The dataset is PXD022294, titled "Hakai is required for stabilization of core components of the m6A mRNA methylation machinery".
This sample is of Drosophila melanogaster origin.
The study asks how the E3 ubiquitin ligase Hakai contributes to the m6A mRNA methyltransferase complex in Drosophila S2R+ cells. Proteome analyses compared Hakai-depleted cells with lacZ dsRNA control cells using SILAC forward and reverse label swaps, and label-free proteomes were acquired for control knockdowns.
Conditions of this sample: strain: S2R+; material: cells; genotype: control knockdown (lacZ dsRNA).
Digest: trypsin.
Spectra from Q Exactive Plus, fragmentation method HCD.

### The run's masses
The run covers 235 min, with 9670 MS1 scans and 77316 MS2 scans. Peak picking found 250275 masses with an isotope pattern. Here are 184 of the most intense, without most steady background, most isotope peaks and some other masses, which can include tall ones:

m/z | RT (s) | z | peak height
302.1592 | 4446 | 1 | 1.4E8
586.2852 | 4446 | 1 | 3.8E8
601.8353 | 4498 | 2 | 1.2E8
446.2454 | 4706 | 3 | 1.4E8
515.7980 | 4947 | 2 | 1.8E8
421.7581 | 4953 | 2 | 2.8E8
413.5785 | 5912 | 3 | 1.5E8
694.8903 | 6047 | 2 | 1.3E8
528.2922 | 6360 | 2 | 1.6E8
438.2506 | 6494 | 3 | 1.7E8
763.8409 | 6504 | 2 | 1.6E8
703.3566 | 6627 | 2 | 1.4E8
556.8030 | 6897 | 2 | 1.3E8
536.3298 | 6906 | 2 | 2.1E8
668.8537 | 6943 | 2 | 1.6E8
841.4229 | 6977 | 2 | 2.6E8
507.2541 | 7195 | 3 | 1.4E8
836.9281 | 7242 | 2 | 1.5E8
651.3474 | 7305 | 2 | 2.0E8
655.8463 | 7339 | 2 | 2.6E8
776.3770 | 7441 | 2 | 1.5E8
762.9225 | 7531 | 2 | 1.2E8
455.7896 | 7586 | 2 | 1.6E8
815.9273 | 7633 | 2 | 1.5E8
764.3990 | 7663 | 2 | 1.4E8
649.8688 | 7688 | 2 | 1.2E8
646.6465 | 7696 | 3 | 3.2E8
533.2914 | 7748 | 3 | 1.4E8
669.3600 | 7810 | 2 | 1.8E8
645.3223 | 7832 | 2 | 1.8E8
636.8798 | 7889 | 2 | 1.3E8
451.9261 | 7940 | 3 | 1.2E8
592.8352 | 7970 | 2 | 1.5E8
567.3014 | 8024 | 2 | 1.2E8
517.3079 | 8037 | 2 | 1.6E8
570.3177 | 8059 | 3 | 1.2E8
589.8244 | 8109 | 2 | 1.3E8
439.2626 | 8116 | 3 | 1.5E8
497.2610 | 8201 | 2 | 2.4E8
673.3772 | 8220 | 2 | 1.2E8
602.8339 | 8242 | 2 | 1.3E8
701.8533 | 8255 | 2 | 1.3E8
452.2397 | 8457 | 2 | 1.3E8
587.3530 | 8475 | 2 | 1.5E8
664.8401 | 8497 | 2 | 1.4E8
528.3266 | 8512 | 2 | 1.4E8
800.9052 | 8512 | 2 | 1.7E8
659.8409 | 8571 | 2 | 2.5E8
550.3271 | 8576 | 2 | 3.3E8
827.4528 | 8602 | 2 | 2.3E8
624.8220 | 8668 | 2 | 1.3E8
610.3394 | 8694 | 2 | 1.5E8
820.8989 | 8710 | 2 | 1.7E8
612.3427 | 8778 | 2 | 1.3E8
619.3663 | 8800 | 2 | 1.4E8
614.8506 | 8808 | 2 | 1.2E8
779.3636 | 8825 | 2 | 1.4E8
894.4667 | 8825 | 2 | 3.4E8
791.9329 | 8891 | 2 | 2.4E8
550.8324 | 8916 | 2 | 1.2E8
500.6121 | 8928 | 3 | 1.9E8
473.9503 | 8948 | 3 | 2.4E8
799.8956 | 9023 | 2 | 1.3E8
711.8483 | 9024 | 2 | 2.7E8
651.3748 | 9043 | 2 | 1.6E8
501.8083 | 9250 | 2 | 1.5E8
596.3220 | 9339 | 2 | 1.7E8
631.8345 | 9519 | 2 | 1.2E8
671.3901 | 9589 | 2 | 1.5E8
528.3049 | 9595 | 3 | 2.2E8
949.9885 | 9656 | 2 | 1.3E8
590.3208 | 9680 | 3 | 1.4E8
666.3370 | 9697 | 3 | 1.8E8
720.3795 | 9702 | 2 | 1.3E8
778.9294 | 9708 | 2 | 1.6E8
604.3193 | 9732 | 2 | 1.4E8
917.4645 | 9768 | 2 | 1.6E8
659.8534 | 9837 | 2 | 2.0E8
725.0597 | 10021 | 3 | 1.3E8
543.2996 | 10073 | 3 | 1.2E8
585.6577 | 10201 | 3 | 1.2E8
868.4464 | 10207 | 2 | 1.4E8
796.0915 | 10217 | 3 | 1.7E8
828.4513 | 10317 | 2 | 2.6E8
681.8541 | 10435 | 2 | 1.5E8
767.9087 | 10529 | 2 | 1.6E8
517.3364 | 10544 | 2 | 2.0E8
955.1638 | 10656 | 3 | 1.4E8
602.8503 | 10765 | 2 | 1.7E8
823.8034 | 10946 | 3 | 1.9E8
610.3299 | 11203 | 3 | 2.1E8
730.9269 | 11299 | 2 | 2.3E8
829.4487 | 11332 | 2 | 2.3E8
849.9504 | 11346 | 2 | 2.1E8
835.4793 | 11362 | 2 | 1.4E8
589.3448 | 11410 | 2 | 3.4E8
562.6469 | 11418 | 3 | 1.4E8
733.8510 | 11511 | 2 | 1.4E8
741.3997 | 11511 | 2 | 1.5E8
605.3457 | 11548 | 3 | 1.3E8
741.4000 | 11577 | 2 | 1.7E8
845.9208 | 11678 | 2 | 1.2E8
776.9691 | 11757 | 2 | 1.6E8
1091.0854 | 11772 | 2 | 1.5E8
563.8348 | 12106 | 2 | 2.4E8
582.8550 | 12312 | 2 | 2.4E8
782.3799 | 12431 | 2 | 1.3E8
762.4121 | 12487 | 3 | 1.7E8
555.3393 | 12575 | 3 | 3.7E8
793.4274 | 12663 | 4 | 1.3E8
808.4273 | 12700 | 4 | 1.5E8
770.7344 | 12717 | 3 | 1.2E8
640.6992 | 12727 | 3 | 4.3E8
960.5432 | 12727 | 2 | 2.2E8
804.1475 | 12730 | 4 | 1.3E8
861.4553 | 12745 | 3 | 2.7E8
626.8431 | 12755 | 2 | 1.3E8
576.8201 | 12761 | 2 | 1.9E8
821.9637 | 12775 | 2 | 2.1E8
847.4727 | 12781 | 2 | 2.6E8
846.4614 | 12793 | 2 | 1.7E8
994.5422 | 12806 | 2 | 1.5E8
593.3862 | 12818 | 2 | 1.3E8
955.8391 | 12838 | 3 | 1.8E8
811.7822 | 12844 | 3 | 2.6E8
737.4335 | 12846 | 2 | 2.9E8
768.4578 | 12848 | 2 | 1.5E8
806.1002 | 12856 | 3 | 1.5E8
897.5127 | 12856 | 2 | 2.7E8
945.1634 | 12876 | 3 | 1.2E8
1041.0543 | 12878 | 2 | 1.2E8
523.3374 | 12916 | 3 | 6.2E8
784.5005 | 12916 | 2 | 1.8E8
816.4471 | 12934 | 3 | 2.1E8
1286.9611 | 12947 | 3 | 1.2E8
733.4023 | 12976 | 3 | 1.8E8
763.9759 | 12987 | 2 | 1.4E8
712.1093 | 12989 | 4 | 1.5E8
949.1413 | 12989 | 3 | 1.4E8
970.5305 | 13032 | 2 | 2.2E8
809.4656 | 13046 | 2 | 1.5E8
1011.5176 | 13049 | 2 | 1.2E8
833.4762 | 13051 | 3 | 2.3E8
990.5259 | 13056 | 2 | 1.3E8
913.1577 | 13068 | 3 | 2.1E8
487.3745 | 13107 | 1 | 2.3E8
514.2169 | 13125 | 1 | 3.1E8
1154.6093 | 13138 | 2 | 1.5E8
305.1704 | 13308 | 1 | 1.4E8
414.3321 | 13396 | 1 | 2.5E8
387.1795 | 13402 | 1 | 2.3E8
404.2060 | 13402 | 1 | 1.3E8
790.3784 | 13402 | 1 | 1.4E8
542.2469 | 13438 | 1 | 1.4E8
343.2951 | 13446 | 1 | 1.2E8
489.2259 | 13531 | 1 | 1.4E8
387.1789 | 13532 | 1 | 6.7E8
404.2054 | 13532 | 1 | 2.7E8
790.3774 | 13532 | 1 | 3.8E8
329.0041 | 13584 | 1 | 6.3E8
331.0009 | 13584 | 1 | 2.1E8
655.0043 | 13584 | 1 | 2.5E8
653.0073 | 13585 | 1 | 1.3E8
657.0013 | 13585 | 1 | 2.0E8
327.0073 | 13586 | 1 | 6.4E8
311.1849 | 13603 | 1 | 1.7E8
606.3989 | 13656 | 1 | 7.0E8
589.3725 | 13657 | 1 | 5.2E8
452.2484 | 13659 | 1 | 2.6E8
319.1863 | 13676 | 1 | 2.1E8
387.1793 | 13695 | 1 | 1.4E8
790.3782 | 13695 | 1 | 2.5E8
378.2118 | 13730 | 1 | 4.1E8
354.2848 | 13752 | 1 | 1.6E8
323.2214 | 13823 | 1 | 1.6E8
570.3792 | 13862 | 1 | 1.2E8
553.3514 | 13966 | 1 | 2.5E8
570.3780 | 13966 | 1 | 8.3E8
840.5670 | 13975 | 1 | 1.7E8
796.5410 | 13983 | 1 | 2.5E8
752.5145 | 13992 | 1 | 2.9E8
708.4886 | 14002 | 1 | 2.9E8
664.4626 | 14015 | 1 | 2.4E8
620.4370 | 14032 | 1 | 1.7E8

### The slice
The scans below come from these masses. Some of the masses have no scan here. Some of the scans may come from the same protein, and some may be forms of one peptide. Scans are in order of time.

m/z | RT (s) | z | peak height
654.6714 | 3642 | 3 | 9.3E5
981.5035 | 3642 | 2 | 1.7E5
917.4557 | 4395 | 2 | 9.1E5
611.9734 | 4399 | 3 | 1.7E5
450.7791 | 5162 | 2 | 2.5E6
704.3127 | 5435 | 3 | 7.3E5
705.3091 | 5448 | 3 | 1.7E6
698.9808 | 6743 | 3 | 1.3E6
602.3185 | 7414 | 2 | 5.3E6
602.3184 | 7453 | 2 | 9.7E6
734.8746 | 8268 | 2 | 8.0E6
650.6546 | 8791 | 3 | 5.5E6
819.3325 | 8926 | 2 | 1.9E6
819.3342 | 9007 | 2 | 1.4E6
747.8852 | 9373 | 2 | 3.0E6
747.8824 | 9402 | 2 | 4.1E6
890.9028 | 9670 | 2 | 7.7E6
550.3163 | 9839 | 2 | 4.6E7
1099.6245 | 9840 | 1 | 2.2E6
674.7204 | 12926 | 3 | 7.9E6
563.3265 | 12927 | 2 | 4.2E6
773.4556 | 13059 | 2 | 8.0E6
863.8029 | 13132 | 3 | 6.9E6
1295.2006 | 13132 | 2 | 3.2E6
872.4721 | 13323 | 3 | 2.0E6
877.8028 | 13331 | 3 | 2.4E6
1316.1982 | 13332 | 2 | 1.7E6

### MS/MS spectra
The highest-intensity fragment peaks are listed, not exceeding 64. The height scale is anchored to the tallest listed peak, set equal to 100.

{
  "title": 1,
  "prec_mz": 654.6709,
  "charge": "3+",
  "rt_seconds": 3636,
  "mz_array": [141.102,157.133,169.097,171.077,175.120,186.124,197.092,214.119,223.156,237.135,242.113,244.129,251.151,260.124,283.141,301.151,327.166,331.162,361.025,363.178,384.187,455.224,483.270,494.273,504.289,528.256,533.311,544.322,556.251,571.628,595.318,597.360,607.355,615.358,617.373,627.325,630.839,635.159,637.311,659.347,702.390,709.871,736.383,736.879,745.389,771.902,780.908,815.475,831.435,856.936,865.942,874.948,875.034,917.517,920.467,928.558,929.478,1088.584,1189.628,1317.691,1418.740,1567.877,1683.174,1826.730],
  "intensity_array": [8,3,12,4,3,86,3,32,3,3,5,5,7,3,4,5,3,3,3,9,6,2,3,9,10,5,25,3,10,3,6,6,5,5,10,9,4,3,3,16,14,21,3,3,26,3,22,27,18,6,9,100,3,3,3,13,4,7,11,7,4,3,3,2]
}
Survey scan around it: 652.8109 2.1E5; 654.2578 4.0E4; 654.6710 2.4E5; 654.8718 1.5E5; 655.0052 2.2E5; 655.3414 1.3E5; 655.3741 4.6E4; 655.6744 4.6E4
Assignments: [(504.289, "y4"), (617.373, "y5"), (917.517, "y8"), (1088.584, "y10"), (1189.628, "y11"), (595.318, "y11(2+)"), (630.839, "y12(2+)"), (1317.691, "y13"), (659.347, "y13(2+)"), (1418.740, "y14"), (709.871, "y14(2+)"), (745.389, "y15(2+)"), (780.908, "y16(2+)"), (831.435, "y17(2+)"), (874.948, "y18(2+)"), (214.119, "b2"), (301.151, "b3"), (736.383, "y15-H2O(2+)"), (736.879, "y15-NH3(2+)"), (771.902, "y16-H2O(2+)"), (865.942, "y18-H2O(2+)"), (197.092, "b2-NH3"), (283.141, "b3-H2O"), (384.187, "b4-H2O"), (455.224, "b5-H2O"), (186.124, "a2"), (242.113, "int STA-H2O"), (244.129, "int TAA"), (260.124, "int STA"), (331.162, "int STAA")]
Leading candidate: NVSTAATGATGNNSVISNRK 0.99
Source protein: E3 ubiquitin-protein ligase hyd (hyd, P51592)

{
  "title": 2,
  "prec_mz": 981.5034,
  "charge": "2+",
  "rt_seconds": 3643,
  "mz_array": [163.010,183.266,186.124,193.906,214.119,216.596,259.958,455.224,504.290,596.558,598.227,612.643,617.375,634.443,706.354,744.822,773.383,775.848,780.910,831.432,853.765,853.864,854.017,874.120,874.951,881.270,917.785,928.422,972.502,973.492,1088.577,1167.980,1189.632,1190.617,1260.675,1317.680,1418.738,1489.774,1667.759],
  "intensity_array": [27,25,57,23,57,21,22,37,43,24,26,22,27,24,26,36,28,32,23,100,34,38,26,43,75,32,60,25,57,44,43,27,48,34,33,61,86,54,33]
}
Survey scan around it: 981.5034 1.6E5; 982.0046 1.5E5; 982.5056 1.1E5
Same neutral mass as scan 1, at another charge and at about the same time. Recurring here: that scan's y5, y10, y11, y13, y14, y16(2+), y17(2+) and y18(2+).
Assignments: [(504.290, "y4"), (617.375, "y5"), (1088.577, "y10"), (1189.632, "y11"), (1260.675, "y12"), (1317.680, "y13"), (1418.738, "y14"), (1489.774, "y15"), (780.910, "y16(2+)"), (831.432, "y17(2+)"), (874.951, "y18(2+)"), (214.119, "b2"), (773.383, "b9"), (455.224, "b5-H2O"), (186.124, "a2"), (972.502, "precursor-H2O(2+)")]
Leading candidate: NVSTAATGATGNNSVISNRK 0.99
Source protein: E3 ubiquitin-protein ligase hyd (hyd, P51592)

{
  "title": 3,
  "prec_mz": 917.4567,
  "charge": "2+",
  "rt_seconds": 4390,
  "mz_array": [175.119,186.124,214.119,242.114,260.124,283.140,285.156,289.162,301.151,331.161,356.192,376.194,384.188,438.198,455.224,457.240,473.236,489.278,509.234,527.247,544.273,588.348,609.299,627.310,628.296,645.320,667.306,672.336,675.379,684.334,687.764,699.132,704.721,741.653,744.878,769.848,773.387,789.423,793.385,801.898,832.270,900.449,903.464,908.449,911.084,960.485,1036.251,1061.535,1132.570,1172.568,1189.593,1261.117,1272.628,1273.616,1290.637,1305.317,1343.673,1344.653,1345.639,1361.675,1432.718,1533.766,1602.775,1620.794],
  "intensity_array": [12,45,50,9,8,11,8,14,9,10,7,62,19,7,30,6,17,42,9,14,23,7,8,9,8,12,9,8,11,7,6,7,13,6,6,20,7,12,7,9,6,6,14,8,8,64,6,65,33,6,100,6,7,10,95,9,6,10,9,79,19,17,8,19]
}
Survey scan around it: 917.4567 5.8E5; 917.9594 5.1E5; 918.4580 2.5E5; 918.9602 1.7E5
Against scan 1, this peptide measures about 128.09 Da lighter. The peaks in common include scan 1's b2 and b3. Moved by the same mass: scan 1's y4 to 376.194 (y3 here), y5 to 489.278 (y4 here), y8 to 789.423 (y7 here), y10 to 960.485 (y9 here), y11 to 1061.535 (y10 here).
Assignments: [(175.119, "y1"), (289.162, "y2"), (376.194, "y3"), (489.278, "y4"), (588.348, "y5"), (675.379, "y6"), (789.423, "y7"), (903.464, "y8"), (960.485, "y9"), (1061.535, "y10"), (1132.570, "y11"), (1189.593, "y12"), (1290.637, "y13"), (1361.675, "y14"), (1432.718, "y15"), (1533.766, "y16"), (1620.794, "y17"), (214.119, "b2"), (301.151, "b3"), (473.236, "b5"), (544.273, "b6"), (645.320, "b7"), (773.387, "b9"), (1345.639, "b15"), (1172.568, "y12-NH3"), (1272.628, "y13-H2O"), (1273.616, "y13-NH3"), (1343.673, "y14-H2O"), (1344.653, "y14-NH3"), (672.336, "y14-H2O(2+)"), (1602.775, "y17-H2O"), (801.898, "y17-H2O(2+)"), (283.140, "b3-H2O"), (384.188, "b4-H2O"), (455.224, "b5-H2O"), (527.247, "b6-NH3"), (627.310, "b7-H2O"), (628.296, "b7-NH3"), (684.334, "b8-H2O"), (186.124, "a2"), (908.449, "precursor-H2O(2+)"), (242.114, "int STA-H2O"), (260.124, "int STA"), (331.161, "int STAA")]
Leading candidate: NVSTAATGATGNNSVISNR 0.99
Source protein: E3 ubiquitin-protein ligase hyd (hyd, P51592)

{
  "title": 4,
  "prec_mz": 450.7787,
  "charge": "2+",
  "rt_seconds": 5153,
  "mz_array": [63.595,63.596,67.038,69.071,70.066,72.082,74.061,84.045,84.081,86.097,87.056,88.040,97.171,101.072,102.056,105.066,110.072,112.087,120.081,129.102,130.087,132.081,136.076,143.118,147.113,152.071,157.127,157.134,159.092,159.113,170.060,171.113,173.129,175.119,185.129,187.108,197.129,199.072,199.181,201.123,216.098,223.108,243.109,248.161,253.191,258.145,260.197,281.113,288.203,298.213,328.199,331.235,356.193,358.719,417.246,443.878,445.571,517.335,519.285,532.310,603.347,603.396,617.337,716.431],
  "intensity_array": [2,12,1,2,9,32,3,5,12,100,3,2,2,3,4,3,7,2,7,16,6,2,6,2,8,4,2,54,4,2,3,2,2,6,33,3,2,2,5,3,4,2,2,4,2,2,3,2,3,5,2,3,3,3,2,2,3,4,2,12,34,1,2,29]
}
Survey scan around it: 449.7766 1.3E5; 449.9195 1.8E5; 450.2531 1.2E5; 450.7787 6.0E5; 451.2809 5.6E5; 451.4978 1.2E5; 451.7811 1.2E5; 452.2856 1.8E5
Assignments: [(147.113, "y1"), (248.161, "y2"), (532.310, "y5"), (603.347, "y6"), (716.431, "y7"), (358.719, "y7(2+)"), (185.129, "b2"), (298.213, "b3"), (129.102, "y1-H2O"), (130.087, "y1-NH3"), (258.145, "y5-NH3(2+)"), (157.134, "a2"), (243.109, "int AGN"), (356.193, "int IAGN"), (74.061, "T immonium"), (84.081, "K-NH3 immonium"), (86.097, "L/I immonium"), (87.056, "N immonium")]
Leading candidate: ALIAGNLTK 0.75
Source protein: E3 ubiquitin-protein ligase hyd (hyd, P51592), if the peptide is right

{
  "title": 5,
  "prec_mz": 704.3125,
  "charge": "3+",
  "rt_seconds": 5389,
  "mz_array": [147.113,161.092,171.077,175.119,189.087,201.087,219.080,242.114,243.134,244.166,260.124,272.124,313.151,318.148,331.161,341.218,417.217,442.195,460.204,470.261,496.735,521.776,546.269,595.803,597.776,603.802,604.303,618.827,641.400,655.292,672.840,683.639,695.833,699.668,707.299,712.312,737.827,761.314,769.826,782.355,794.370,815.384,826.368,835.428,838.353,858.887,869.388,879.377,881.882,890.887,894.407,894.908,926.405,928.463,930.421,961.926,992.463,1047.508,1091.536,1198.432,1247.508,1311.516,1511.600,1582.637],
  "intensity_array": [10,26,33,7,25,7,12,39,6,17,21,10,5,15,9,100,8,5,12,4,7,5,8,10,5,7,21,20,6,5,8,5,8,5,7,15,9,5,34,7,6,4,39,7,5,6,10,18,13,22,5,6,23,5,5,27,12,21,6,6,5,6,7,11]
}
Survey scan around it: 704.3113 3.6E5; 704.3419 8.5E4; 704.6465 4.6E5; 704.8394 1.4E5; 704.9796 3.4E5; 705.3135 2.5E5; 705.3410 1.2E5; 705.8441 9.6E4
Assignments: [(147.113, "y1"), (244.166, "y2"), (341.218, "y3"), (470.261, "y4"), (835.428, "y7"), (1047.508, "y9"), (597.776, "y10(2+)"), (655.292, "y11(2+)"), (712.312, "y12(2+)"), (769.826, "y13(2+)"), (826.368, "y14(2+)"), (890.887, "y15(2+)"), (926.405, "y16(2+)"), (961.926, "y17(2+)"), (189.087, "b2"), (260.124, "b3"), (331.161, "b4"), (460.204, "b5"), (737.827, "y13-CH4SO(2+)"), (761.314, "y13-NH3(2+)"), (794.370, "y14-CH4SO(2+)"), (858.887, "y15-CH4SO(2+)"), (881.882, "y15-H2O(2+)"), (894.407, "y16-CH4SO(2+)"), (171.077, "b2-H2O"), (242.114, "b3-H2O"), (313.151, "b4-H2O"), (442.195, "b5-H2O"), (161.092, "a2"), (201.087, "int AE"), (243.134, "int EI"), (272.124, "int AAE"), (707.299, "int PDHDLE"), (894.908, "y16-CH4SO(2+)+i")]
Leading candidate: TSAAEIDNDM[Oxidation]PDHDLEPPK 0.99
Source protein: E3 ubiquitin-protein ligase hyd (hyd, P51592)

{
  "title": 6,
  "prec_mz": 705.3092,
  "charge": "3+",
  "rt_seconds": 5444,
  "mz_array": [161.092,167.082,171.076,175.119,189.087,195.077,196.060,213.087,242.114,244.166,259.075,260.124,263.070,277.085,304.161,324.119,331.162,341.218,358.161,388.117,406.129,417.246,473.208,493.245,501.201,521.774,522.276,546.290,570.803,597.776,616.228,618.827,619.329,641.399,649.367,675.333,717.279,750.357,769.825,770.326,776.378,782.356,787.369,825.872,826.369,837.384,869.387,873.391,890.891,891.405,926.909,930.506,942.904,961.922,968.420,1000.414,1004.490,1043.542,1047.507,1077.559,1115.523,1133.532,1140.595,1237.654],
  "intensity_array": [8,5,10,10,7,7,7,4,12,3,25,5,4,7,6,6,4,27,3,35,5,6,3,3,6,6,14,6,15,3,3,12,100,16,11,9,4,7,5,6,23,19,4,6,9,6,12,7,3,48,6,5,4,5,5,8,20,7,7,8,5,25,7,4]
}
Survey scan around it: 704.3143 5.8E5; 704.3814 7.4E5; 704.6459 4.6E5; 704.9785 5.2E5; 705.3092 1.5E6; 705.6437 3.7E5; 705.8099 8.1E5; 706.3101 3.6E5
Assignments: [(244.166, "y2"), (341.218, "y3"), (1047.507, "y9"), (597.776, "y10(2+)"), (769.825, "y13(2+)"), (826.369, "y14(2+)"), (890.891, "y15(2+)"), (961.922, "y17(2+)"), (189.087, "b2"), (260.124, "b3"), (331.162, "b4"), (171.076, "b2-H2O"), (242.114, "b3-H2O"), (161.092, "a2"), (770.326, "y13(2+)+i")]
Leading candidate: TSAAEIDNDM[Oxidation]PDHDLEPPK selected as M+3 0.75 or TSAAEIDN[Deamidated]DM[Oxidation]PDHDLEPPK selected as M+2 0.10
Source protein: E3 ubiquitin-protein ligase hyd (hyd, P51592)

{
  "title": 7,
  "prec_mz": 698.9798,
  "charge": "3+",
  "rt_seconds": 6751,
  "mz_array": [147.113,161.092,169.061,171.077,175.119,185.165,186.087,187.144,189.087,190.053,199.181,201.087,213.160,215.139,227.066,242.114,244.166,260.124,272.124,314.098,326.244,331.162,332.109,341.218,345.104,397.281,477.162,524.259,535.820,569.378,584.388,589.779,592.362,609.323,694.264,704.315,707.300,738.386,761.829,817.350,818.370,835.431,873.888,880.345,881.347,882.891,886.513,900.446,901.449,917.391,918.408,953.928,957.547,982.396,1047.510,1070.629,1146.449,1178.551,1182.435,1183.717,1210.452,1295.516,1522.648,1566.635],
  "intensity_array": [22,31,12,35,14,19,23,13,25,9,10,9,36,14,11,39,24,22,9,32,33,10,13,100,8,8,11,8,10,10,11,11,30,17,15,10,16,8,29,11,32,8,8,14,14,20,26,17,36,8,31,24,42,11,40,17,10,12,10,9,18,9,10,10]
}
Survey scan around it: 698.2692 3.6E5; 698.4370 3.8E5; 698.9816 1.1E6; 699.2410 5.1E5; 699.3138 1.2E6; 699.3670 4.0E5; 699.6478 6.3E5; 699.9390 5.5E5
Relative to scan 5, the neutral mass is about 16.00 Da lighter. The peaks in common include scan 5's b2, b3, b4, y1, y2, y3, y7 and y9. Shifted by that mass, divided by the ion's charge: that scan's y10(2+) to 589.779, y12(2+) to 704.315, y13(2+) to 761.829, y14(2+) to 818.370, y15(2+) to 882.891.
Assignments: [(147.113, "y1"), (244.166, "y2"), (341.218, "y3"), (835.431, "y7"), (1047.510, "y9"), (524.259, "y9(2+)"), (1178.551, "y10"), (589.779, "y10(2+)"), (704.315, "y12(2+)"), (1522.648, "y13"), (761.829, "y13(2+)"), (818.370, "y14(2+)"), (882.891, "y15(2+)"), (918.408, "y16(2+)"), (953.928, "y17(2+)"), (189.087, "b2"), (260.124, "b3"), (331.162, "b4"), (917.391, "b9"), (873.888, "y15-H2O(2+)"), (171.077, "b2-H2O"), (242.114, "b3-H2O"), (161.092, "a2"), (201.087, "int AE"), (272.124, "int AAE"), (345.104, "int DND"), (707.300, "int PDHDLE")]
Leading candidate: TSAAEIDNDMPDHDLEPPK 0.99
Source protein: E3 ubiquitin-protein ligase hyd (hyd, P51592)
Further peaks fit a co-eluting peptide: LVLIASNTPALRK/2 at m/z 698.44, with b2 213.160, b3 326.244, y5 584.388, y8 886.513, y9 957.547, y10 1070.629, y11 1183.717

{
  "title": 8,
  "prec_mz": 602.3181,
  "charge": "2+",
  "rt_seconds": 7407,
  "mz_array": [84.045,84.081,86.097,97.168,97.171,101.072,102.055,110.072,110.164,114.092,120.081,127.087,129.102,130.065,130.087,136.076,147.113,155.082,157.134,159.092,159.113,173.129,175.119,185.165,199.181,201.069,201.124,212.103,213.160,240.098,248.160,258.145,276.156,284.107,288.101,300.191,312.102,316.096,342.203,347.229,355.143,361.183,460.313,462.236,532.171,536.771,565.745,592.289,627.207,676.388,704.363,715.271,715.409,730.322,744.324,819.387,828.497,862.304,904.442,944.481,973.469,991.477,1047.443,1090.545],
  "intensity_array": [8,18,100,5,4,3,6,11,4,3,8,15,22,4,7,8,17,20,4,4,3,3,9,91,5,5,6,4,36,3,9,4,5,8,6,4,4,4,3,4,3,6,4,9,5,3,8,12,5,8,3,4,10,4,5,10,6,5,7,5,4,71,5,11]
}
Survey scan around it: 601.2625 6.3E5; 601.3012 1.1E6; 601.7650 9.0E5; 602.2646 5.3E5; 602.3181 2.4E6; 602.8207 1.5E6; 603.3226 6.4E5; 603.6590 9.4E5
Assignments: [(147.113, "y1"), (248.160, "y2"), (347.229, "y3"), (460.313, "y4"), (676.388, "y6"), (904.442, "y7"), (991.477, "y8"), (1090.545, "y9"), (213.160, "b2"), (300.191, "b3"), (744.324, "b6"), (129.102, "y1-H2O"), (130.087, "y1-NH3"), (973.469, "y8-H2O"), (536.771, "y9-H2O(2+)"), (185.165, "a2"), (173.129, "int VT-CO"), (201.124, "int VT"), (288.101, "int SC[Nethylmaleimide]-CO"), (316.096, "int SC[Nethylmaleimide]"), (532.171, "int SC[Nethylmaleimide]TD"), (84.081, "K-NH3 immonium"), (86.097, "L/I immonium")]
Leading candidate: LVSC[Nethylmaleimide]TDLVTK 0.99
Source protein: E3 ubiquitin-protein ligase hyd (hyd, P51592)

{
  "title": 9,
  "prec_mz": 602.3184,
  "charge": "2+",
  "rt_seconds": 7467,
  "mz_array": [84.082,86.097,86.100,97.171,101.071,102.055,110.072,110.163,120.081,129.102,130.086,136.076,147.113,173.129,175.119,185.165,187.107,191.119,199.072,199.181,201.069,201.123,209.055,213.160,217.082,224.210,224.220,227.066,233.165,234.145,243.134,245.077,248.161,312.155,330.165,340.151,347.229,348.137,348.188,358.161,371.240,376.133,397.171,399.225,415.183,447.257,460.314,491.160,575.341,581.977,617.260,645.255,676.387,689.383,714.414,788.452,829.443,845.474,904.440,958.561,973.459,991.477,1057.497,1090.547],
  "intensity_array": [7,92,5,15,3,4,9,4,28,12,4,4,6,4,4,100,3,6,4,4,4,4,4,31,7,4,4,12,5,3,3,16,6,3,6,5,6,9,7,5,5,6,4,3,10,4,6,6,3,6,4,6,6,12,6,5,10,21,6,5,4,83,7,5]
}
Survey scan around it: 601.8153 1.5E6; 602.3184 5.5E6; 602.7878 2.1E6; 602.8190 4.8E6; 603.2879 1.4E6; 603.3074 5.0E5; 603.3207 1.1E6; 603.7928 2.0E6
The same precursor as scan 8. The peaks in common include scan 8's y1, y2, y3, y4, y6, y7, y8 and y9.
Assignments: [(147.113, "y1"), (248.161, "y2"), (347.229, "y3"), (460.314, "y4"), (575.341, "y5"), (676.387, "y6"), (904.440, "y7"), (991.477, "y8"), (1090.547, "y9"), (213.160, "b2"), (129.102, "y1-H2O"), (130.086, "y1-NH3"), (973.459, "y8-H2O"), (185.165, "a2"), (173.129, "int VT-CO"), (187.107, "int VS"), (199.072, "int TD-H2O"), (201.123, "int VT"), (217.082, "int TD"), (312.155, "int TDL-H2O"), (330.165, "int TDL"), (84.082, "K-NH3 immonium"), (86.097, "L/I immonium")]
Leading candidate: LVSC[Nethylmaleimide]TDLVTK 0.99
Source protein: E3 ubiquitin-protein ligase hyd (hyd, P51592)

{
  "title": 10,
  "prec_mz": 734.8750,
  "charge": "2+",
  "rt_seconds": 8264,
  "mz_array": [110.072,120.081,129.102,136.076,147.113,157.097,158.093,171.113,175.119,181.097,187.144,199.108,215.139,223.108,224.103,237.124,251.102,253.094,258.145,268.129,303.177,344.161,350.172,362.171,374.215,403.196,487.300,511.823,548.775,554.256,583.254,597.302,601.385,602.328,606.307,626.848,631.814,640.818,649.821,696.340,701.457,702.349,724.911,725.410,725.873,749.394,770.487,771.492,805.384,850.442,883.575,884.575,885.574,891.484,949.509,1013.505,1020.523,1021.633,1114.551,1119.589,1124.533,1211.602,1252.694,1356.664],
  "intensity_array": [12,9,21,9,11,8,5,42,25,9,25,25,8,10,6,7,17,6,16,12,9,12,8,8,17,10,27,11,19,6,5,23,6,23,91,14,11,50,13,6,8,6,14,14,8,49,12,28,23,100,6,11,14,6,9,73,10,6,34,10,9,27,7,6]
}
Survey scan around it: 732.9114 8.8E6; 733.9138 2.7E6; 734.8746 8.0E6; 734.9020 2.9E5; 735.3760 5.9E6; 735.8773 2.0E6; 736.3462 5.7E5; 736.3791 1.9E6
Assignments: [(175.119, "y1"), (303.177, "y2"), (374.215, "y3"), (487.300, "y4"), (602.328, "y5"), (749.394, "y6"), (850.442, "y7"), (1013.505, "y8"), (1114.551, "y9"), (1211.602, "y10"), (606.307, "y10(2+)"), (649.821, "y11(2+)"), (171.113, "b2"), (258.145, "b3"), (158.093, "y1-NH3"), (548.775, "y9-H2O(2+)"), (597.302, "y10-H2O(2+)"), (640.818, "y11-H2O(2+)"), (702.349, "b7-H2O"), (725.873, "precursor-H2O(2+)"), (181.097, "int PT-H2O"), (199.108, "int PT"), (344.161, "int PTY-H2O"), (362.171, "int PTY"), (120.081, "F immonium"), (136.076, "Y immonium")]
Leading candidate: LGSPTYTFDLAQR 0.99
Source protein: E3 ubiquitin-protein ligase hyd (hyd, P51592)

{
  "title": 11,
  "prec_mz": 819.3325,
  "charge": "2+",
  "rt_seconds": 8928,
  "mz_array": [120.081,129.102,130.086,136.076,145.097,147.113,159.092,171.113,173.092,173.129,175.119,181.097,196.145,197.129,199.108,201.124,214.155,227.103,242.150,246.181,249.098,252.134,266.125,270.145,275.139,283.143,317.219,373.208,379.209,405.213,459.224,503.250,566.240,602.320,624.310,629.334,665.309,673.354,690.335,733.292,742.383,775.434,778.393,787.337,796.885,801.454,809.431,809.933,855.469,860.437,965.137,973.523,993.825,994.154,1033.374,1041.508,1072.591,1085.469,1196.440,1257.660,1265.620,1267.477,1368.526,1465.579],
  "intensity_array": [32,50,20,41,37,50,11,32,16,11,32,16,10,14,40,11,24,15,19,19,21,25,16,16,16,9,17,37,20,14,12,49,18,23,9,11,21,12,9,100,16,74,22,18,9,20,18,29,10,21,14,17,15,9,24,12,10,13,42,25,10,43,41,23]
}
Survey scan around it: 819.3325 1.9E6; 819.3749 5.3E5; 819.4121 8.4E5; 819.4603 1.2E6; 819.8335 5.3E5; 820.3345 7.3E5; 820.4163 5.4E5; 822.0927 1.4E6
Assignments: [(147.113, "y1"), (1033.374, "y6"), (1196.440, "y7"), (1267.477, "y8"), (1368.526, "y9"), (1465.579, "y10"), (733.292, "y10(2+)"), (173.092, "b2"), (270.145, "b3"), (129.102, "y1-H2O"), (130.086, "y1-NH3"), (252.134, "b3-H2O"), (145.097, "a2"), (242.150, "a3"), (136.076, "Y immonium"), (159.092, "W immonium")]
Leading candidate: TAPTAYC[Nethylmaleimide]DC[Nethylmaleimide]WEK 0.99
Source protein: E3 ubiquitin-protein ligase hyd (hyd, P51592)

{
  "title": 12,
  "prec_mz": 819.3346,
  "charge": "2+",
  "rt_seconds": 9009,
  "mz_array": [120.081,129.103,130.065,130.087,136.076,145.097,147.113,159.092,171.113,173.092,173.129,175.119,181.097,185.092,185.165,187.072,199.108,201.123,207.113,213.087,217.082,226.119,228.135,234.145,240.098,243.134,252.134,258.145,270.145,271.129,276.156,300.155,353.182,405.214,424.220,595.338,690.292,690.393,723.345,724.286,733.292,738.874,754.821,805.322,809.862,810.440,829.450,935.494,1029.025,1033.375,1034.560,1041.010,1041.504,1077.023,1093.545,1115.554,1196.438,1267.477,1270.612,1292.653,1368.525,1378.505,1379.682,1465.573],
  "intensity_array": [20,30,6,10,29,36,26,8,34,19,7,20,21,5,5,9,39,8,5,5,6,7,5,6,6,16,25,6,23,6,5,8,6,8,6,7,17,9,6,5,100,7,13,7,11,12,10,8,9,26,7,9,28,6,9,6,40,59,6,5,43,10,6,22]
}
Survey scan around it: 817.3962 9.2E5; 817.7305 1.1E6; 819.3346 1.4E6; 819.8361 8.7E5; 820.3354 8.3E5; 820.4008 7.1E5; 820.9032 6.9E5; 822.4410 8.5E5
Same precursor as scan 11. Shared peaks include that scan's b3, y1, y6, y7, y8, y9, y10 and y10(2+).
Assignments: [(147.113, "y1"), (276.156, "y2"), (690.292, "y4"), (805.322, "y5"), (1033.375, "y6"), (1196.438, "y7"), (1267.477, "y8"), (1368.525, "y9"), (1465.573, "y10"), (733.292, "y10(2+)"), (173.092, "b2"), (270.145, "b3"), (129.103, "y1-H2O"), (130.087, "y1-NH3"), (258.145, "y2-H2O"), (724.286, "y10-H2O(2+)"), (252.134, "b3-H2O"), (353.182, "b4-H2O"), (424.220, "b5-H2O"), (145.097, "a2"), (171.113, "int PT-CO"), (181.097, "int PT-H2O"), (199.108, "int PT"), (136.076, "Y immonium"), (159.092, "W immonium")]
Leading candidate: TAPTAYC[Nethylmaleimide]DC[Nethylmaleimide]WEK 0.99
Source protein: E3 ubiquitin-protein ligase hyd (hyd, P51592)

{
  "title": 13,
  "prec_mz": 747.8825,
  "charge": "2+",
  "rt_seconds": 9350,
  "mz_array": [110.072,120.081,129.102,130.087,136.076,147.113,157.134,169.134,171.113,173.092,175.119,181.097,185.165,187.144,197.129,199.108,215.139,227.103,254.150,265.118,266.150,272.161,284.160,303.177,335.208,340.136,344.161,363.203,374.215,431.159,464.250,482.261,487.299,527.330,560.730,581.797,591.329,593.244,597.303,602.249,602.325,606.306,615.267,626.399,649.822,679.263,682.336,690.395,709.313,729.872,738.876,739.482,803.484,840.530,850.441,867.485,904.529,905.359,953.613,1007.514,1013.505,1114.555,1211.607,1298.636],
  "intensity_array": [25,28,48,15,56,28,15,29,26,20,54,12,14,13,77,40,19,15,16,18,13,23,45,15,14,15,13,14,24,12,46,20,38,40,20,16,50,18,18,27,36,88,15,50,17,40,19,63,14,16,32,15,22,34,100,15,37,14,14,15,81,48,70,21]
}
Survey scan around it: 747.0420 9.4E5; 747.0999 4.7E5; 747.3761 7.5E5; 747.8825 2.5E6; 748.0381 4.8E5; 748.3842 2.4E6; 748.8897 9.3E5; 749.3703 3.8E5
Compared with scan 10, this peptide measures about 26.02 Da heavier. Recurring here: scan 10's y4, y5, y7, y8, y9, y10, y10(2+) and y11(2+). Moved by the same mass: scan 10's b2 to 197.129, b3 to 284.160.
Assignments: [(175.119, "y1"), (303.177, "y2"), (374.215, "y3"), (487.299, "y4"), (602.325, "y5"), (850.441, "y7"), (1013.505, "y8"), (1114.555, "y9"), (1211.607, "y10"), (606.306, "y10(2+)"), (1298.636, "y11"), (649.822, "y11(2+)"), (197.129, "b2"), (284.160, "b3"), (482.261, "b5"), (597.303, "y10-H2O(2+)"), (266.150, "b3-H2O"), (363.203, "b4-H2O"), (464.250, "b5-H2O"), (169.134, "a2"), (738.876, "precursor-H2O(2+)"), (171.113, "int PT-CO"), (181.097, "int PT-H2O"), (199.108, "int PT"), (265.118, "int TY"), (120.081, "F immonium"), (136.076, "Y immonium")]
Leading candidate: [Delta:H(2)C(2)]-LGSPTYTFDLAQR 0.90
Source protein: E3 ubiquitin-protein ligase hyd (hyd, P51592)

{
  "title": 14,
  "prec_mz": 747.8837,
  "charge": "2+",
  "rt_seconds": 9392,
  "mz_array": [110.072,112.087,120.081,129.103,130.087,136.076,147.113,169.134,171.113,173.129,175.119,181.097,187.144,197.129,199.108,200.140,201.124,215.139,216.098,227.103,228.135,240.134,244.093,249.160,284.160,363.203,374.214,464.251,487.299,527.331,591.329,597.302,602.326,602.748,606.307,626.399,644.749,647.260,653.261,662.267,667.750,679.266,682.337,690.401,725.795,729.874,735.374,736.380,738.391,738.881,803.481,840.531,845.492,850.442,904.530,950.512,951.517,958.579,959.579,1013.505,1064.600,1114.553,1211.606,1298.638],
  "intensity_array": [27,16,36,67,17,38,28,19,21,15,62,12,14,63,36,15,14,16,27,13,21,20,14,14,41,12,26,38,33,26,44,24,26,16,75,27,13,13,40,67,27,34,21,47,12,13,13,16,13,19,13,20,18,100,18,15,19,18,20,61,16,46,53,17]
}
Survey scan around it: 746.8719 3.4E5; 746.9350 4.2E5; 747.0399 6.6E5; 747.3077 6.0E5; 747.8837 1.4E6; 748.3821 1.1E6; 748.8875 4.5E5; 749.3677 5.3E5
Same precursor as scan 13. The peaks in common include that scan's y4, y5, y7, y8, y9, y10, y10(2+) and y11.
Assignments: [(175.119, "y1"), (374.214, "y3"), (487.299, "y4"), (602.326, "y5"), (850.442, "y7"), (1013.505, "y8"), (1114.553, "y9"), (1211.606, "y10"), (606.307, "y10(2+)"), (1298.638, "y11"), (197.129, "b2"), (284.160, "b3"), (597.302, "y10-H2O(2+)"), (363.203, "b4-H2O"), (464.251, "b5-H2O"), (169.134, "a2"), (738.881, "precursor-H2O(2+)"), (171.113, "int PT-CO"), (181.097, "int PT-H2O"), (199.108, "int PT"), (112.087, "R-NH3 immonium"), (120.081, "F immonium"), (136.076, "Y immonium")]
Leading candidate: [Delta:H(2)C(2)]-LGSPTYTFDLAQR 0.90
Source protein: E3 ubiquitin-protein ligase hyd (hyd, P51592)

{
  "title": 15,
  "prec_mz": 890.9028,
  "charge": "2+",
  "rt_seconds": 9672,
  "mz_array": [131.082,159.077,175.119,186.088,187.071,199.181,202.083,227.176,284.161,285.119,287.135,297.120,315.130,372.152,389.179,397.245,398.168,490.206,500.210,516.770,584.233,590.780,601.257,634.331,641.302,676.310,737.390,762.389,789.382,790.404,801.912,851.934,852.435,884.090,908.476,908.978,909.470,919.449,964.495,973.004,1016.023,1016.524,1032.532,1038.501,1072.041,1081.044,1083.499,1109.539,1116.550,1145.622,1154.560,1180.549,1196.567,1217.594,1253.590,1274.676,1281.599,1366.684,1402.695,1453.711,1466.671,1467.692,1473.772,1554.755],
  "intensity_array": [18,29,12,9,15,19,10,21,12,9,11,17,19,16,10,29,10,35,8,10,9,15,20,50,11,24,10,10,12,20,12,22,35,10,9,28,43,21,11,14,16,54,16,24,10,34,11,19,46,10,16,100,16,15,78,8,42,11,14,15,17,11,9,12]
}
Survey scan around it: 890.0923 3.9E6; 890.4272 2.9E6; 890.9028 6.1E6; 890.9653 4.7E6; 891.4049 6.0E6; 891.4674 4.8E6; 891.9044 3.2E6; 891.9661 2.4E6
Assignments: [(175.119, "y1"), (490.206, "y3"), (676.310, "y5"), (1083.499, "y8"), (1180.549, "y9"), (590.780, "y9(2+)"), (1281.599, "y10"), (641.302, "y10(2+)"), (1466.671, "y12"), (187.071, "b2"), (315.130, "b3"), (372.152, "b4"), (500.210, "b5"), (601.257, "b6"), (1116.550, "y9-CH4SO"), (1217.594, "y10-CH4SO"), (297.120, "b3-H2O"), (584.233, "b6-NH3"), (159.077, "a2"), (287.135, "a3")]
Leading candidate: DAQGQTPFM[Oxidation]LSVSC[Nethylmaleimide]R 0.99
Source protein: E3 ubiquitin-protein ligase hyd (hyd, P51592)
Further peaks fit a co-eluting peptide: LITSIGSAEFQPQFSR/2 at m/z 890.96, with b2 227.176, y5 634.331, y6 762.389, y8 1038.501, y9 1109.539, y10 1196.567, y11 1253.590, y12 1366.684, y13 1453.711, y14 1554.755

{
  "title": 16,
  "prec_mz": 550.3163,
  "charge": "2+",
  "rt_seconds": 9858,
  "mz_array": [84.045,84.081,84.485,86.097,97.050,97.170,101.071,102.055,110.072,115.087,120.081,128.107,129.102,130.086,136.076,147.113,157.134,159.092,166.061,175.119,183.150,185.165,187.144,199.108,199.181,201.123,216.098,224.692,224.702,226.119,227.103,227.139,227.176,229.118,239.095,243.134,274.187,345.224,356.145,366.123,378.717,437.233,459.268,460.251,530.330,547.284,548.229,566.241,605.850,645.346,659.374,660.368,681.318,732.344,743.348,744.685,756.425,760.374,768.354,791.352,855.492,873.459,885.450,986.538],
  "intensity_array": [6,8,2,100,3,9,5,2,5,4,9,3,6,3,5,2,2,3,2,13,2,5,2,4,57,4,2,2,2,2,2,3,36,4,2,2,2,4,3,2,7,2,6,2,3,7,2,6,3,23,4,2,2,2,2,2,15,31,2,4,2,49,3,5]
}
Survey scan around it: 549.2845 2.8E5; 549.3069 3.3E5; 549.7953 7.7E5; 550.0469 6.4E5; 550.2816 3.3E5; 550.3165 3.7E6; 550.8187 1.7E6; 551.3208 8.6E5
Assignments: [(175.119, "y1"), (274.187, "y2"), (345.224, "y3"), (459.268, "y4"), (645.346, "y5"), (760.374, "y6"), (873.459, "y7"), (437.233, "y7(2+)"), (986.538, "y8"), (227.176, "b2"), (743.348, "y6-NH3"), (199.181, "a2"), (201.123, "int ID-CO"), (229.118, "int ID"), (86.097, "L/I immonium"), (159.092, "W immonium")]
Leading candidate: LLIDWNAVR 0.99
Source protein: E3 ubiquitin-protein ligase hyd (hyd, P51592)

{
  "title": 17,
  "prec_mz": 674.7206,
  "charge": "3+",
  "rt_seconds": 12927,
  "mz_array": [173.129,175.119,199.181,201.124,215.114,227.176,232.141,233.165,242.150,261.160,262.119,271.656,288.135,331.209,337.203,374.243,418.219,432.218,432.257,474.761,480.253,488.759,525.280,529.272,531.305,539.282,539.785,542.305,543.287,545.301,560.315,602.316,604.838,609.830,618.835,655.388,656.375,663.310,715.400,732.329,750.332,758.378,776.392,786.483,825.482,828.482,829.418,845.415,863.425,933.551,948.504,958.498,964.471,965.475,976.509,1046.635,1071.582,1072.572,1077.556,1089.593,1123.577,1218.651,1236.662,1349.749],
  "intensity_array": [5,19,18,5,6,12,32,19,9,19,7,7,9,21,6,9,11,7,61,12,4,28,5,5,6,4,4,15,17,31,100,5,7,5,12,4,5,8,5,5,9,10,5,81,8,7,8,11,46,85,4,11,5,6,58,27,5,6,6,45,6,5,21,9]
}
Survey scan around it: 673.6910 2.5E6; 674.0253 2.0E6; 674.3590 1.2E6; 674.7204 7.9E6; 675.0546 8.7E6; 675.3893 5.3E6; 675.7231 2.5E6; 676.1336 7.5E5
Assignments: [(175.119, "y1"), (232.141, "y2"), (331.209, "y3"), (432.257, "y4"), (560.315, "y5"), (337.203, "y6(2+)"), (786.483, "y7"), (933.551, "y8"), (1046.635, "y9"), (262.119, "b2"), (663.310, "b6"), (863.425, "b8"), (432.218, "b8(2+)"), (976.509, "b9"), (488.759, "b9(2+)"), (1089.593, "b10"), (545.301, "b10(2+)"), (1236.662, "b11"), (618.835, "b11(2+)"), (1349.749, "b12"), (215.114, "y2-NH3"), (542.305, "y5-H2O"), (543.287, "y5-NH3"), (271.656, "y5-H2O(2+)"), (655.388, "y6-H2O"), (656.375, "y6-NH3"), (732.329, "b7-H2O"), (845.415, "b8-H2O"), (958.498, "b9-H2O"), (1071.582, "b10-H2O"), (1072.572, "b10-NH3"), (1218.651, "b11-H2O"), (609.830, "b11-H2O(2+)"), (173.129, "int SI-CO"), (199.181, "int IL-CO"), (201.124, "int SI"), (227.176, "int IL"), (233.165, "int LF-CO"), (242.150, "int IQ"), (261.160, "int LF"), (374.243, "int LLF")]
Leading candidate: FNSKGESILLFLIQTVGR 0.99
Source protein: E3 ubiquitin-protein ligase hyd (hyd, P51592)

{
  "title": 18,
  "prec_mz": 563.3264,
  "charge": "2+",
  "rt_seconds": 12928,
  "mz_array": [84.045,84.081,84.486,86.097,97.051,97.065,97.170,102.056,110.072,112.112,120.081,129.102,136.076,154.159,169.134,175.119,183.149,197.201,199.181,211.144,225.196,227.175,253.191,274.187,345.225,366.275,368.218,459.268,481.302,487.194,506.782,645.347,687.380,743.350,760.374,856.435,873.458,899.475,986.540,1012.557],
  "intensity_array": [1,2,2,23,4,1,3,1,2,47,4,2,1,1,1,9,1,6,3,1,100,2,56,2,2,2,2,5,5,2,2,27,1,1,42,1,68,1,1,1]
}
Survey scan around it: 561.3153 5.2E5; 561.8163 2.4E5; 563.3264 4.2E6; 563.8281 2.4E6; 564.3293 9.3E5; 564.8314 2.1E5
Against scan 16, this peptide measures about 26.02 Da heavier. Recurring here: that scan's y1, y2, y3, y4, y5, y6, y7 and y8. Shifted by that mass: that scan's b2 to 253.191.
Assignments: [(175.119, "y1"), (274.187, "y2"), (345.225, "y3"), (459.268, "y4"), (645.347, "y5"), (760.374, "y6"), (873.458, "y7"), (986.540, "y8"), (253.191, "b2"), (366.275, "b3"), (481.302, "b4"), (743.350, "y6-NH3"), (856.435, "y7-NH3"), (112.112, "a1"), (225.196, "a2"), (199.181, "int LI-CO"), (227.175, "int LI"), (487.194, "int DWNA"), (86.097, "L/I immonium")]
Leading candidate: [Delta:H(2)C(2)]-LLIDWNAVR 0.60
Source protein: E3 ubiquitin-protein ligase hyd (hyd, P51592), if the peptide is right

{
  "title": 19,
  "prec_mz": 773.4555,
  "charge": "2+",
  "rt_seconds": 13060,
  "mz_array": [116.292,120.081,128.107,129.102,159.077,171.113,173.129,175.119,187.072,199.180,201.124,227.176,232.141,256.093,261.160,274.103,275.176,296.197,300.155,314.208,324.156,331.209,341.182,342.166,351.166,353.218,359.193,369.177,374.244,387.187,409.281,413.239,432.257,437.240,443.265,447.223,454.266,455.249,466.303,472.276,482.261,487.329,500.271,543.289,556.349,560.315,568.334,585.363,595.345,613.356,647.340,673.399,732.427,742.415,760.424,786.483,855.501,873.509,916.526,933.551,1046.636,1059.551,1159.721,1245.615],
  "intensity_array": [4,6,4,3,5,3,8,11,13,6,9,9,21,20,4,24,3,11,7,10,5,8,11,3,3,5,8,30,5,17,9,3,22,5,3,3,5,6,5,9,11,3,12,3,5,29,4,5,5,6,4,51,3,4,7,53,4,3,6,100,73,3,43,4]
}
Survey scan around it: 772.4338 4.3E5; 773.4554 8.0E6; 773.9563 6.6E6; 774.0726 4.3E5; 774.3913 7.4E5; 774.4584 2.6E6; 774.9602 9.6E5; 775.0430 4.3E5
Against scan 17, this peptide measures about 476.24 Da lighter. The peaks in common include scan 17's y1, y2, y3, y4, y5, y7, y8 and y9. Shifted by that mass: that scan's b6 to 187.072 (b2 here), b8 to 387.187 (b4 here), b9 to 500.271 (b5 here), b10 to 613.356 (b6 here), b11 to 760.424 (b7 here).
Assignments: [(175.119, "y1"), (232.141, "y2"), (331.209, "y3"), (432.257, "y4"), (560.315, "y5"), (673.399, "y6"), (786.483, "y7"), (933.551, "y8"), (1046.636, "y9"), (1159.721, "y10"), (187.072, "b2"), (274.103, "b3"), (387.187, "b4"), (500.271, "b5"), (613.356, "b6"), (760.424, "b7"), (873.509, "b8"), (543.289, "y5-NH3"), (916.526, "y8-NH3"), (256.093, "b3-H2O"), (369.177, "b4-H2O"), (482.261, "b5-H2O"), (595.345, "b6-H2O"), (742.415, "b7-H2O"), (855.501, "b8-H2O"), (159.077, "a2"), (359.193, "a4"), (472.276, "a5"), (585.363, "a6"), (732.427, "a7"), (173.129, "int SI-CO"), (199.180, "int IL-CO"), (201.124, "int SI"), (227.176, "int IL"), (261.160, "int LF"), (296.197, "int SIL-H2O"), (314.208, "int SIL"), (374.244, "int LLF"), (487.329, "int ILLF"), (120.081, "F immonium")]
Leading candidate: GESILLFLIQTVGR 0.99
Source protein: E3 ubiquitin-protein ligase hyd (hyd, P51592)

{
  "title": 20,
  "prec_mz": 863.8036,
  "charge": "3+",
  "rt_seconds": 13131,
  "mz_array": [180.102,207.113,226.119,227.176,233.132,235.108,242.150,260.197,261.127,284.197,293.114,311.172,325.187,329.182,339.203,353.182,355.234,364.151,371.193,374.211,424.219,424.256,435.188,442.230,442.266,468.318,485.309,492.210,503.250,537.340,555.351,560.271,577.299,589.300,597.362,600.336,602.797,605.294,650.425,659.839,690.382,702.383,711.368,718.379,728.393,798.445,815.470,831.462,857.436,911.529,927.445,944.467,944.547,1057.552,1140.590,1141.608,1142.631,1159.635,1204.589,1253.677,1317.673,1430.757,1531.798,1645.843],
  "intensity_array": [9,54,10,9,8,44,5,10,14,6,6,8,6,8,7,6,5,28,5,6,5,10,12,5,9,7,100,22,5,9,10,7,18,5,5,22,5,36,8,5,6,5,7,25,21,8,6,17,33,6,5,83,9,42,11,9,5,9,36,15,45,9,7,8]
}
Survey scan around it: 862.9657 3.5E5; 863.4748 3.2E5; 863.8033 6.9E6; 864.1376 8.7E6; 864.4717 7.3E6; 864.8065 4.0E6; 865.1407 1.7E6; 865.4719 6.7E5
Assignments: [(260.197, "y2"), (485.309, "y4"), (600.336, "y5"), (728.393, "y6"), (857.436, "y7"), (944.467, "y8"), (1057.552, "y9"), (1204.589, "y10"), (602.797, "y10(2+)"), (1317.673, "y11"), (1430.757, "y12"), (1531.798, "y13"), (1645.843, "y14"), (235.108, "b2"), (364.151, "b3"), (435.188, "b4"), (492.210, "b5"), (605.294, "b6"), (718.379, "b7"), (831.462, "b8"), (944.547, "b9"), (1159.635, "b11"), (711.368, "y6-NH3"), (927.445, "y8-NH3"), (1140.590, "y10-CH4SO"), (1253.677, "y11-CH4SO"), (207.113, "a2"), (577.299, "a6"), (690.382, "a7"), (226.119, "int PQ"), (227.176, "int II"), (233.132, "int LM[Oxidation]-CO"), (242.150, "int QL"), (261.127, "int LM[Oxidation]"), (284.197, "int GII"), (293.114, "int YE"), (311.172, "int LNT-H2O"), (329.182, "int LNT"), (339.203, "int PQL"), (355.234, "int AGII"), (371.193, "int EAGI"), (374.211, "int ILM[Oxidation]"), (442.266, "int LLNT")]
Leading candidate: AYEAGIILLNTILM[Oxidation]LSEQDPQLK 0.99
Source protein: E3 ubiquitin-protein ligase hyd (hyd, P51592)

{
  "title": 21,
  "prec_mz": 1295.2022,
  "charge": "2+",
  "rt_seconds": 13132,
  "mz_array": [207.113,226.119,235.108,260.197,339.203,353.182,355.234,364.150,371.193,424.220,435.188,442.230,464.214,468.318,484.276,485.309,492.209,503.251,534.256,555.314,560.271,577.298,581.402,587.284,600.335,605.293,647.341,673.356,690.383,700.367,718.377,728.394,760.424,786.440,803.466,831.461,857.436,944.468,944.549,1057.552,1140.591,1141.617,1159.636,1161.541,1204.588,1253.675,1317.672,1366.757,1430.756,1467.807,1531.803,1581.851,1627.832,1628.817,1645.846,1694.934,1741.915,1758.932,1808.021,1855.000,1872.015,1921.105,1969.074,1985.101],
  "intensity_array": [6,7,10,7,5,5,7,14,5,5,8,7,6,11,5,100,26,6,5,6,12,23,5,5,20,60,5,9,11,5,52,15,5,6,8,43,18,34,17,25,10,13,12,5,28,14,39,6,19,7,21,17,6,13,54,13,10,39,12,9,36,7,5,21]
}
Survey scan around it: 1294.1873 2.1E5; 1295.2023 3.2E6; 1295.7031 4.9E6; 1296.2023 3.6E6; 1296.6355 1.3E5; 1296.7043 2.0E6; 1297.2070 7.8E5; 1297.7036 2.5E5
The same neutral mass as scan 20, at another charge and at about the same time. The peaks in common include scan 20's y7, y8, y9, y10, y11, y12, y13 and y14.
Assignments: [(260.197, "y2"), (485.309, "y4"), (600.335, "y5"), (728.394, "y6"), (857.436, "y7"), (944.468, "y8"), (1057.552, "y9"), (1204.588, "y10"), (1317.672, "y11"), (1430.756, "y12"), (1531.803, "y13"), (1645.846, "y14"), (1758.932, "y15"), (1872.015, "y16"), (1985.101, "y17"), (235.108, "b2"), (364.150, "b3"), (435.188, "b4"), (492.209, "b5"), (605.293, "b6"), (718.377, "b7"), (831.461, "b8"), (944.549, "b9"), (1159.636, "b11"), (1140.591, "y10-CH4SO"), (1253.675, "y11-CH4SO"), (1366.757, "y12-CH4SO"), (1467.807, "y13-CH4SO"), (1581.851, "y14-CH4SO"), (1627.832, "y14-H2O"), (1628.817, "y14-NH3"), (1694.934, "y15-CH4SO"), (1741.915, "y15-NH3"), (1808.021, "y16-CH4SO"), (1855.000, "y16-NH3"), (1921.105, "y17-CH4SO"), (587.284, "b6-H2O"), (700.367, "b7-H2O"), (1141.617, "b11-H2O"), (207.113, "a2"), (464.214, "a5"), (577.298, "a6"), (690.383, "a7"), (803.466, "a8"), (226.119, "int PQ"), (339.203, "int PQL"), (355.234, "int AGII"), (371.193, "int EAGI")]
Leading candidate: AYEAGIILLNTILM[Oxidation]LSEQDPQLK 0.99
Source protein: E3 ubiquitin-protein ligase hyd (hyd, P51592)

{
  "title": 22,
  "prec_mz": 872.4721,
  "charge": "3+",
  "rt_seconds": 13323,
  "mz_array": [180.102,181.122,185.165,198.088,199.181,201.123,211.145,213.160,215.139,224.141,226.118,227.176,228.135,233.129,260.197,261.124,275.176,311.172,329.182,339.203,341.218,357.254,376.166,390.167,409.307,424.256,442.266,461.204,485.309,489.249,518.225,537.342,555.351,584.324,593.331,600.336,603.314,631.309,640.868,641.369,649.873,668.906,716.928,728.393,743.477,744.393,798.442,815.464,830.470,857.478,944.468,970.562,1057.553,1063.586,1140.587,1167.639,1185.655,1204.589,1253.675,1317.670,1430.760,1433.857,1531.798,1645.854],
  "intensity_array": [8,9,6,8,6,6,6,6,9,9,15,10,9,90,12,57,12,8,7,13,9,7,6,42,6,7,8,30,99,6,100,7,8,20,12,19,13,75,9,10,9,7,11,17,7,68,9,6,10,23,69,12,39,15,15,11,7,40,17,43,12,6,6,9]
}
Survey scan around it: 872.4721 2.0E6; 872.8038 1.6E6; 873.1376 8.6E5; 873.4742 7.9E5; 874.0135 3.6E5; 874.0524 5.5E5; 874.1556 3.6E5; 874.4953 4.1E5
Compared with scan 21, this peptide measures about 26.00 Da heavier. Shared peaks include that scan's y6, y8, y9, y10, y11, y12, y13 and y14. Shifted by that mass: that scan's b4 to 461.204, b5 to 518.225, b6 to 631.309, b7 to 744.393, b8 to 857.478.
Assignments: [(260.197, "y2"), (485.309, "y4"), (600.336, "y5"), (728.393, "y6"), (944.468, "y8"), (1057.553, "y9"), (1204.589, "y10"), (1317.670, "y11"), (1430.760, "y12"), (1531.798, "y13"), (1645.854, "y14"), (261.124, "b2"), (390.167, "b3"), (461.204, "b4"), (518.225, "b5"), (631.309, "b6"), (744.393, "b7"), (857.478, "b8"), (970.562, "b9"), (1185.655, "b11"), (1140.587, "y10-CH4SO"), (1253.675, "y11-CH4SO"), (1167.639, "b11-H2O"), (233.129, "a2"), (603.314, "a6"), (199.181, "int II-CO"), (201.123, "int LS"), (215.139, "int TI"), (226.118, "int PQ"), (227.176, "int II"), (228.135, "int LN"), (311.172, "int LNT-H2O"), (329.182, "int LNT"), (339.203, "int PQL"), (341.218, "int LLN"), (442.266, "int LLNT")]
Leading candidate: [Delta:H(2)C(2)]-AYEAGIILLNTILM[Oxidation]LSEQDPQLK 0.85
Source protein: E3 ubiquitin-protein ligase hyd (hyd, P51592)

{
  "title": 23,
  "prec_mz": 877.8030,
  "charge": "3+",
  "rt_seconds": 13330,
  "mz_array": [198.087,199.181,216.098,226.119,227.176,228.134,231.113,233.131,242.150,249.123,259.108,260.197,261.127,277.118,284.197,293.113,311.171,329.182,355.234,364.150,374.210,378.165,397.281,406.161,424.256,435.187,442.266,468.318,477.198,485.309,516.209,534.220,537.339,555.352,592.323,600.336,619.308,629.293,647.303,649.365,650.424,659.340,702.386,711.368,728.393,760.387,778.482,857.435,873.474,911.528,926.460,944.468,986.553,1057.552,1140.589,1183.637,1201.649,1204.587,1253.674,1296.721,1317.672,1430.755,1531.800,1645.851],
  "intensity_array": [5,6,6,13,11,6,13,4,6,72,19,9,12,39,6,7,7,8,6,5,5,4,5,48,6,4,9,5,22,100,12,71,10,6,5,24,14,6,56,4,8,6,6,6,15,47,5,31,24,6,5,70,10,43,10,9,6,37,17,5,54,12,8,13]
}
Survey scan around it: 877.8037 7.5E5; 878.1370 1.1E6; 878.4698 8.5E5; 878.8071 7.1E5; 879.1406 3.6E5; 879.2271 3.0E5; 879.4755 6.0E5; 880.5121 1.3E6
Compared with scan 21, the neutral mass is about 42.00 Da heavier. The peaks in common include that scan's y7, y8, y9, y10, y11, y12, y13 and y14. Moved by the same mass: scan 21's b5 to 534.220, b6 to 647.303, b7 to 760.387, b8 to 873.474, b9 to 986.553.
Assignments: [(260.197, "y2"), (485.309, "y4"), (600.336, "y5"), (728.393, "y6"), (857.435, "y7"), (944.468, "y8"), (1057.552, "y9"), (1204.587, "y10"), (1317.672, "y11"), (659.340, "y11(2+)"), (1430.755, "y12"), (1531.800, "y13"), (1645.851, "y14"), (277.118, "b2"), (406.161, "b3"), (477.198, "b4"), (534.220, "b5"), (647.303, "b6"), (760.387, "b7"), (873.474, "b8"), (986.553, "b9"), (1201.649, "b11"), (711.368, "y6-NH3"), (926.460, "y8-H2O"), (1140.589, "y10-CH4SO"), (1253.674, "y11-CH4SO"), (259.108, "b2-H2O"), (516.209, "b5-H2O"), (629.293, "b6-H2O"), (1183.637, "b11-H2O"), (1296.721, "b12-H2O"), (249.123, "a2"), (378.165, "a3"), (619.308, "a6"), (198.087, "int NT-H2O"), (199.181, "int II-CO"), (216.098, "int NT"), (226.119, "int PQ"), (227.176, "int II"), (228.134, "int LN"), (233.131, "int LM[Oxidation]-CO"), (242.150, "int QL"), (261.127, "int LM[Oxidation]"), (284.197, "int GII"), (293.113, "int YE"), (311.171, "int LNT-H2O"), (329.182, "int LNT"), (355.234, "int AGII"), (364.150, "int YEA"), (374.210, "int ILM[Oxidation]"), (397.281, "int GIIL"), (442.266, "int LLNT")]
Leading candidate: [Acetyl]-AYEAGIILLNTILM[Oxidation]LSEQDPQLK 0.85
Source protein: E3 ubiquitin-protein ligase hyd (hyd, P51592)

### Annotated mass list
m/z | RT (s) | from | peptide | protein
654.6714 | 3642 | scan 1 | NVSTAATGATGNNSVISNRK | hyd
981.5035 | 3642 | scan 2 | NVSTAATGATGNNSVISNRK | hyd
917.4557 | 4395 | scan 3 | NVSTAATGATGNNSVISNR | hyd
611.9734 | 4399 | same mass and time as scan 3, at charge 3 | NVSTAATGATGNNSVISNR | hyd
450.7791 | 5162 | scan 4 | ALIAGNLTK (uncertain) | hyd, if the peptide is right
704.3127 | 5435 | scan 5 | TSAAEIDNDM[Oxidation]PDHDLEPPK | hyd
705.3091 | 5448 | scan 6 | TSAAEIDNDM[Oxidation]PDHDLEPPK selected as M+3 (uncertain) | hyd
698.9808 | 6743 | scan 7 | TSAAEIDNDMPDHDLEPPK | hyd
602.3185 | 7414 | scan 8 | LVSC[Nethylmaleimide]TDLVTK | hyd
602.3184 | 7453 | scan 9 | LVSC[Nethylmaleimide]TDLVTK | hyd
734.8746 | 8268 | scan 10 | LGSPTYTFDLAQR | hyd
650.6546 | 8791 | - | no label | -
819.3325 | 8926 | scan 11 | TAPTAYC[Nethylmaleimide]DC[Nethylmaleimide]WEK | hyd
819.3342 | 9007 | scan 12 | TAPTAYC[Nethylmaleimide]DC[Nethylmaleimide]WEK | hyd
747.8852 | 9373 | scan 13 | [Delta:H(2)C(2)]-LGSPTYTFDLAQR | hyd
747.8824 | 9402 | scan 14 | [Delta:H(2)C(2)]-LGSPTYTFDLAQR | hyd
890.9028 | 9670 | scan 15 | DAQGQTPFM[Oxidation]LSVSC[Nethylmaleimide]R | hyd
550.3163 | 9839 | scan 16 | LLIDWNAVR | hyd
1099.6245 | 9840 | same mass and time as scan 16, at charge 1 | LLIDWNAVR | hyd
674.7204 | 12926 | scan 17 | FNSKGESILLFLIQTVGR | hyd
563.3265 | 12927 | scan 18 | [Delta:H(2)C(2)]-LLIDWNAVR (uncertain) | hyd, if the peptide is right
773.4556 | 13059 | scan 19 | GESILLFLIQTVGR | hyd
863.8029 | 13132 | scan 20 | AYEAGIILLNTILM[Oxidation]LSEQDPQLK | hyd
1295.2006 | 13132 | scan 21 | AYEAGIILLNTILM[Oxidation]LSEQDPQLK | hyd
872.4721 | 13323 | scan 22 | [Delta:H(2)C(2)]-AYEAGIILLNTILM[Oxidation]LSEQDPQLK | hyd
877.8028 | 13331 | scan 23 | [Acetyl]-AYEAGIILLNTILM[Oxidation]LSEQDPQLK | hyd
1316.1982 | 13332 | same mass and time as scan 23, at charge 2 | [Acetyl]-AYEAGIILLNTILM[Oxidation]LSEQDPQLK | hyd

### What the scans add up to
- Scans 1, 2, 3, 5, 6, 7, 8, 9, 10, 11, 12, 13, 14, 15, 16, 17, 19, 20, 21, 22 and 23: 11 peptides of E3 ubiquitin-protein ligase hyd (hyd, P51592). These scans cover residues 1116-1128, 1157-1194, 1266-1277, 1298-1325, 1341-1379 and 1388-1396 of its 2885 residues. Scans 4 and 18 may belong here too.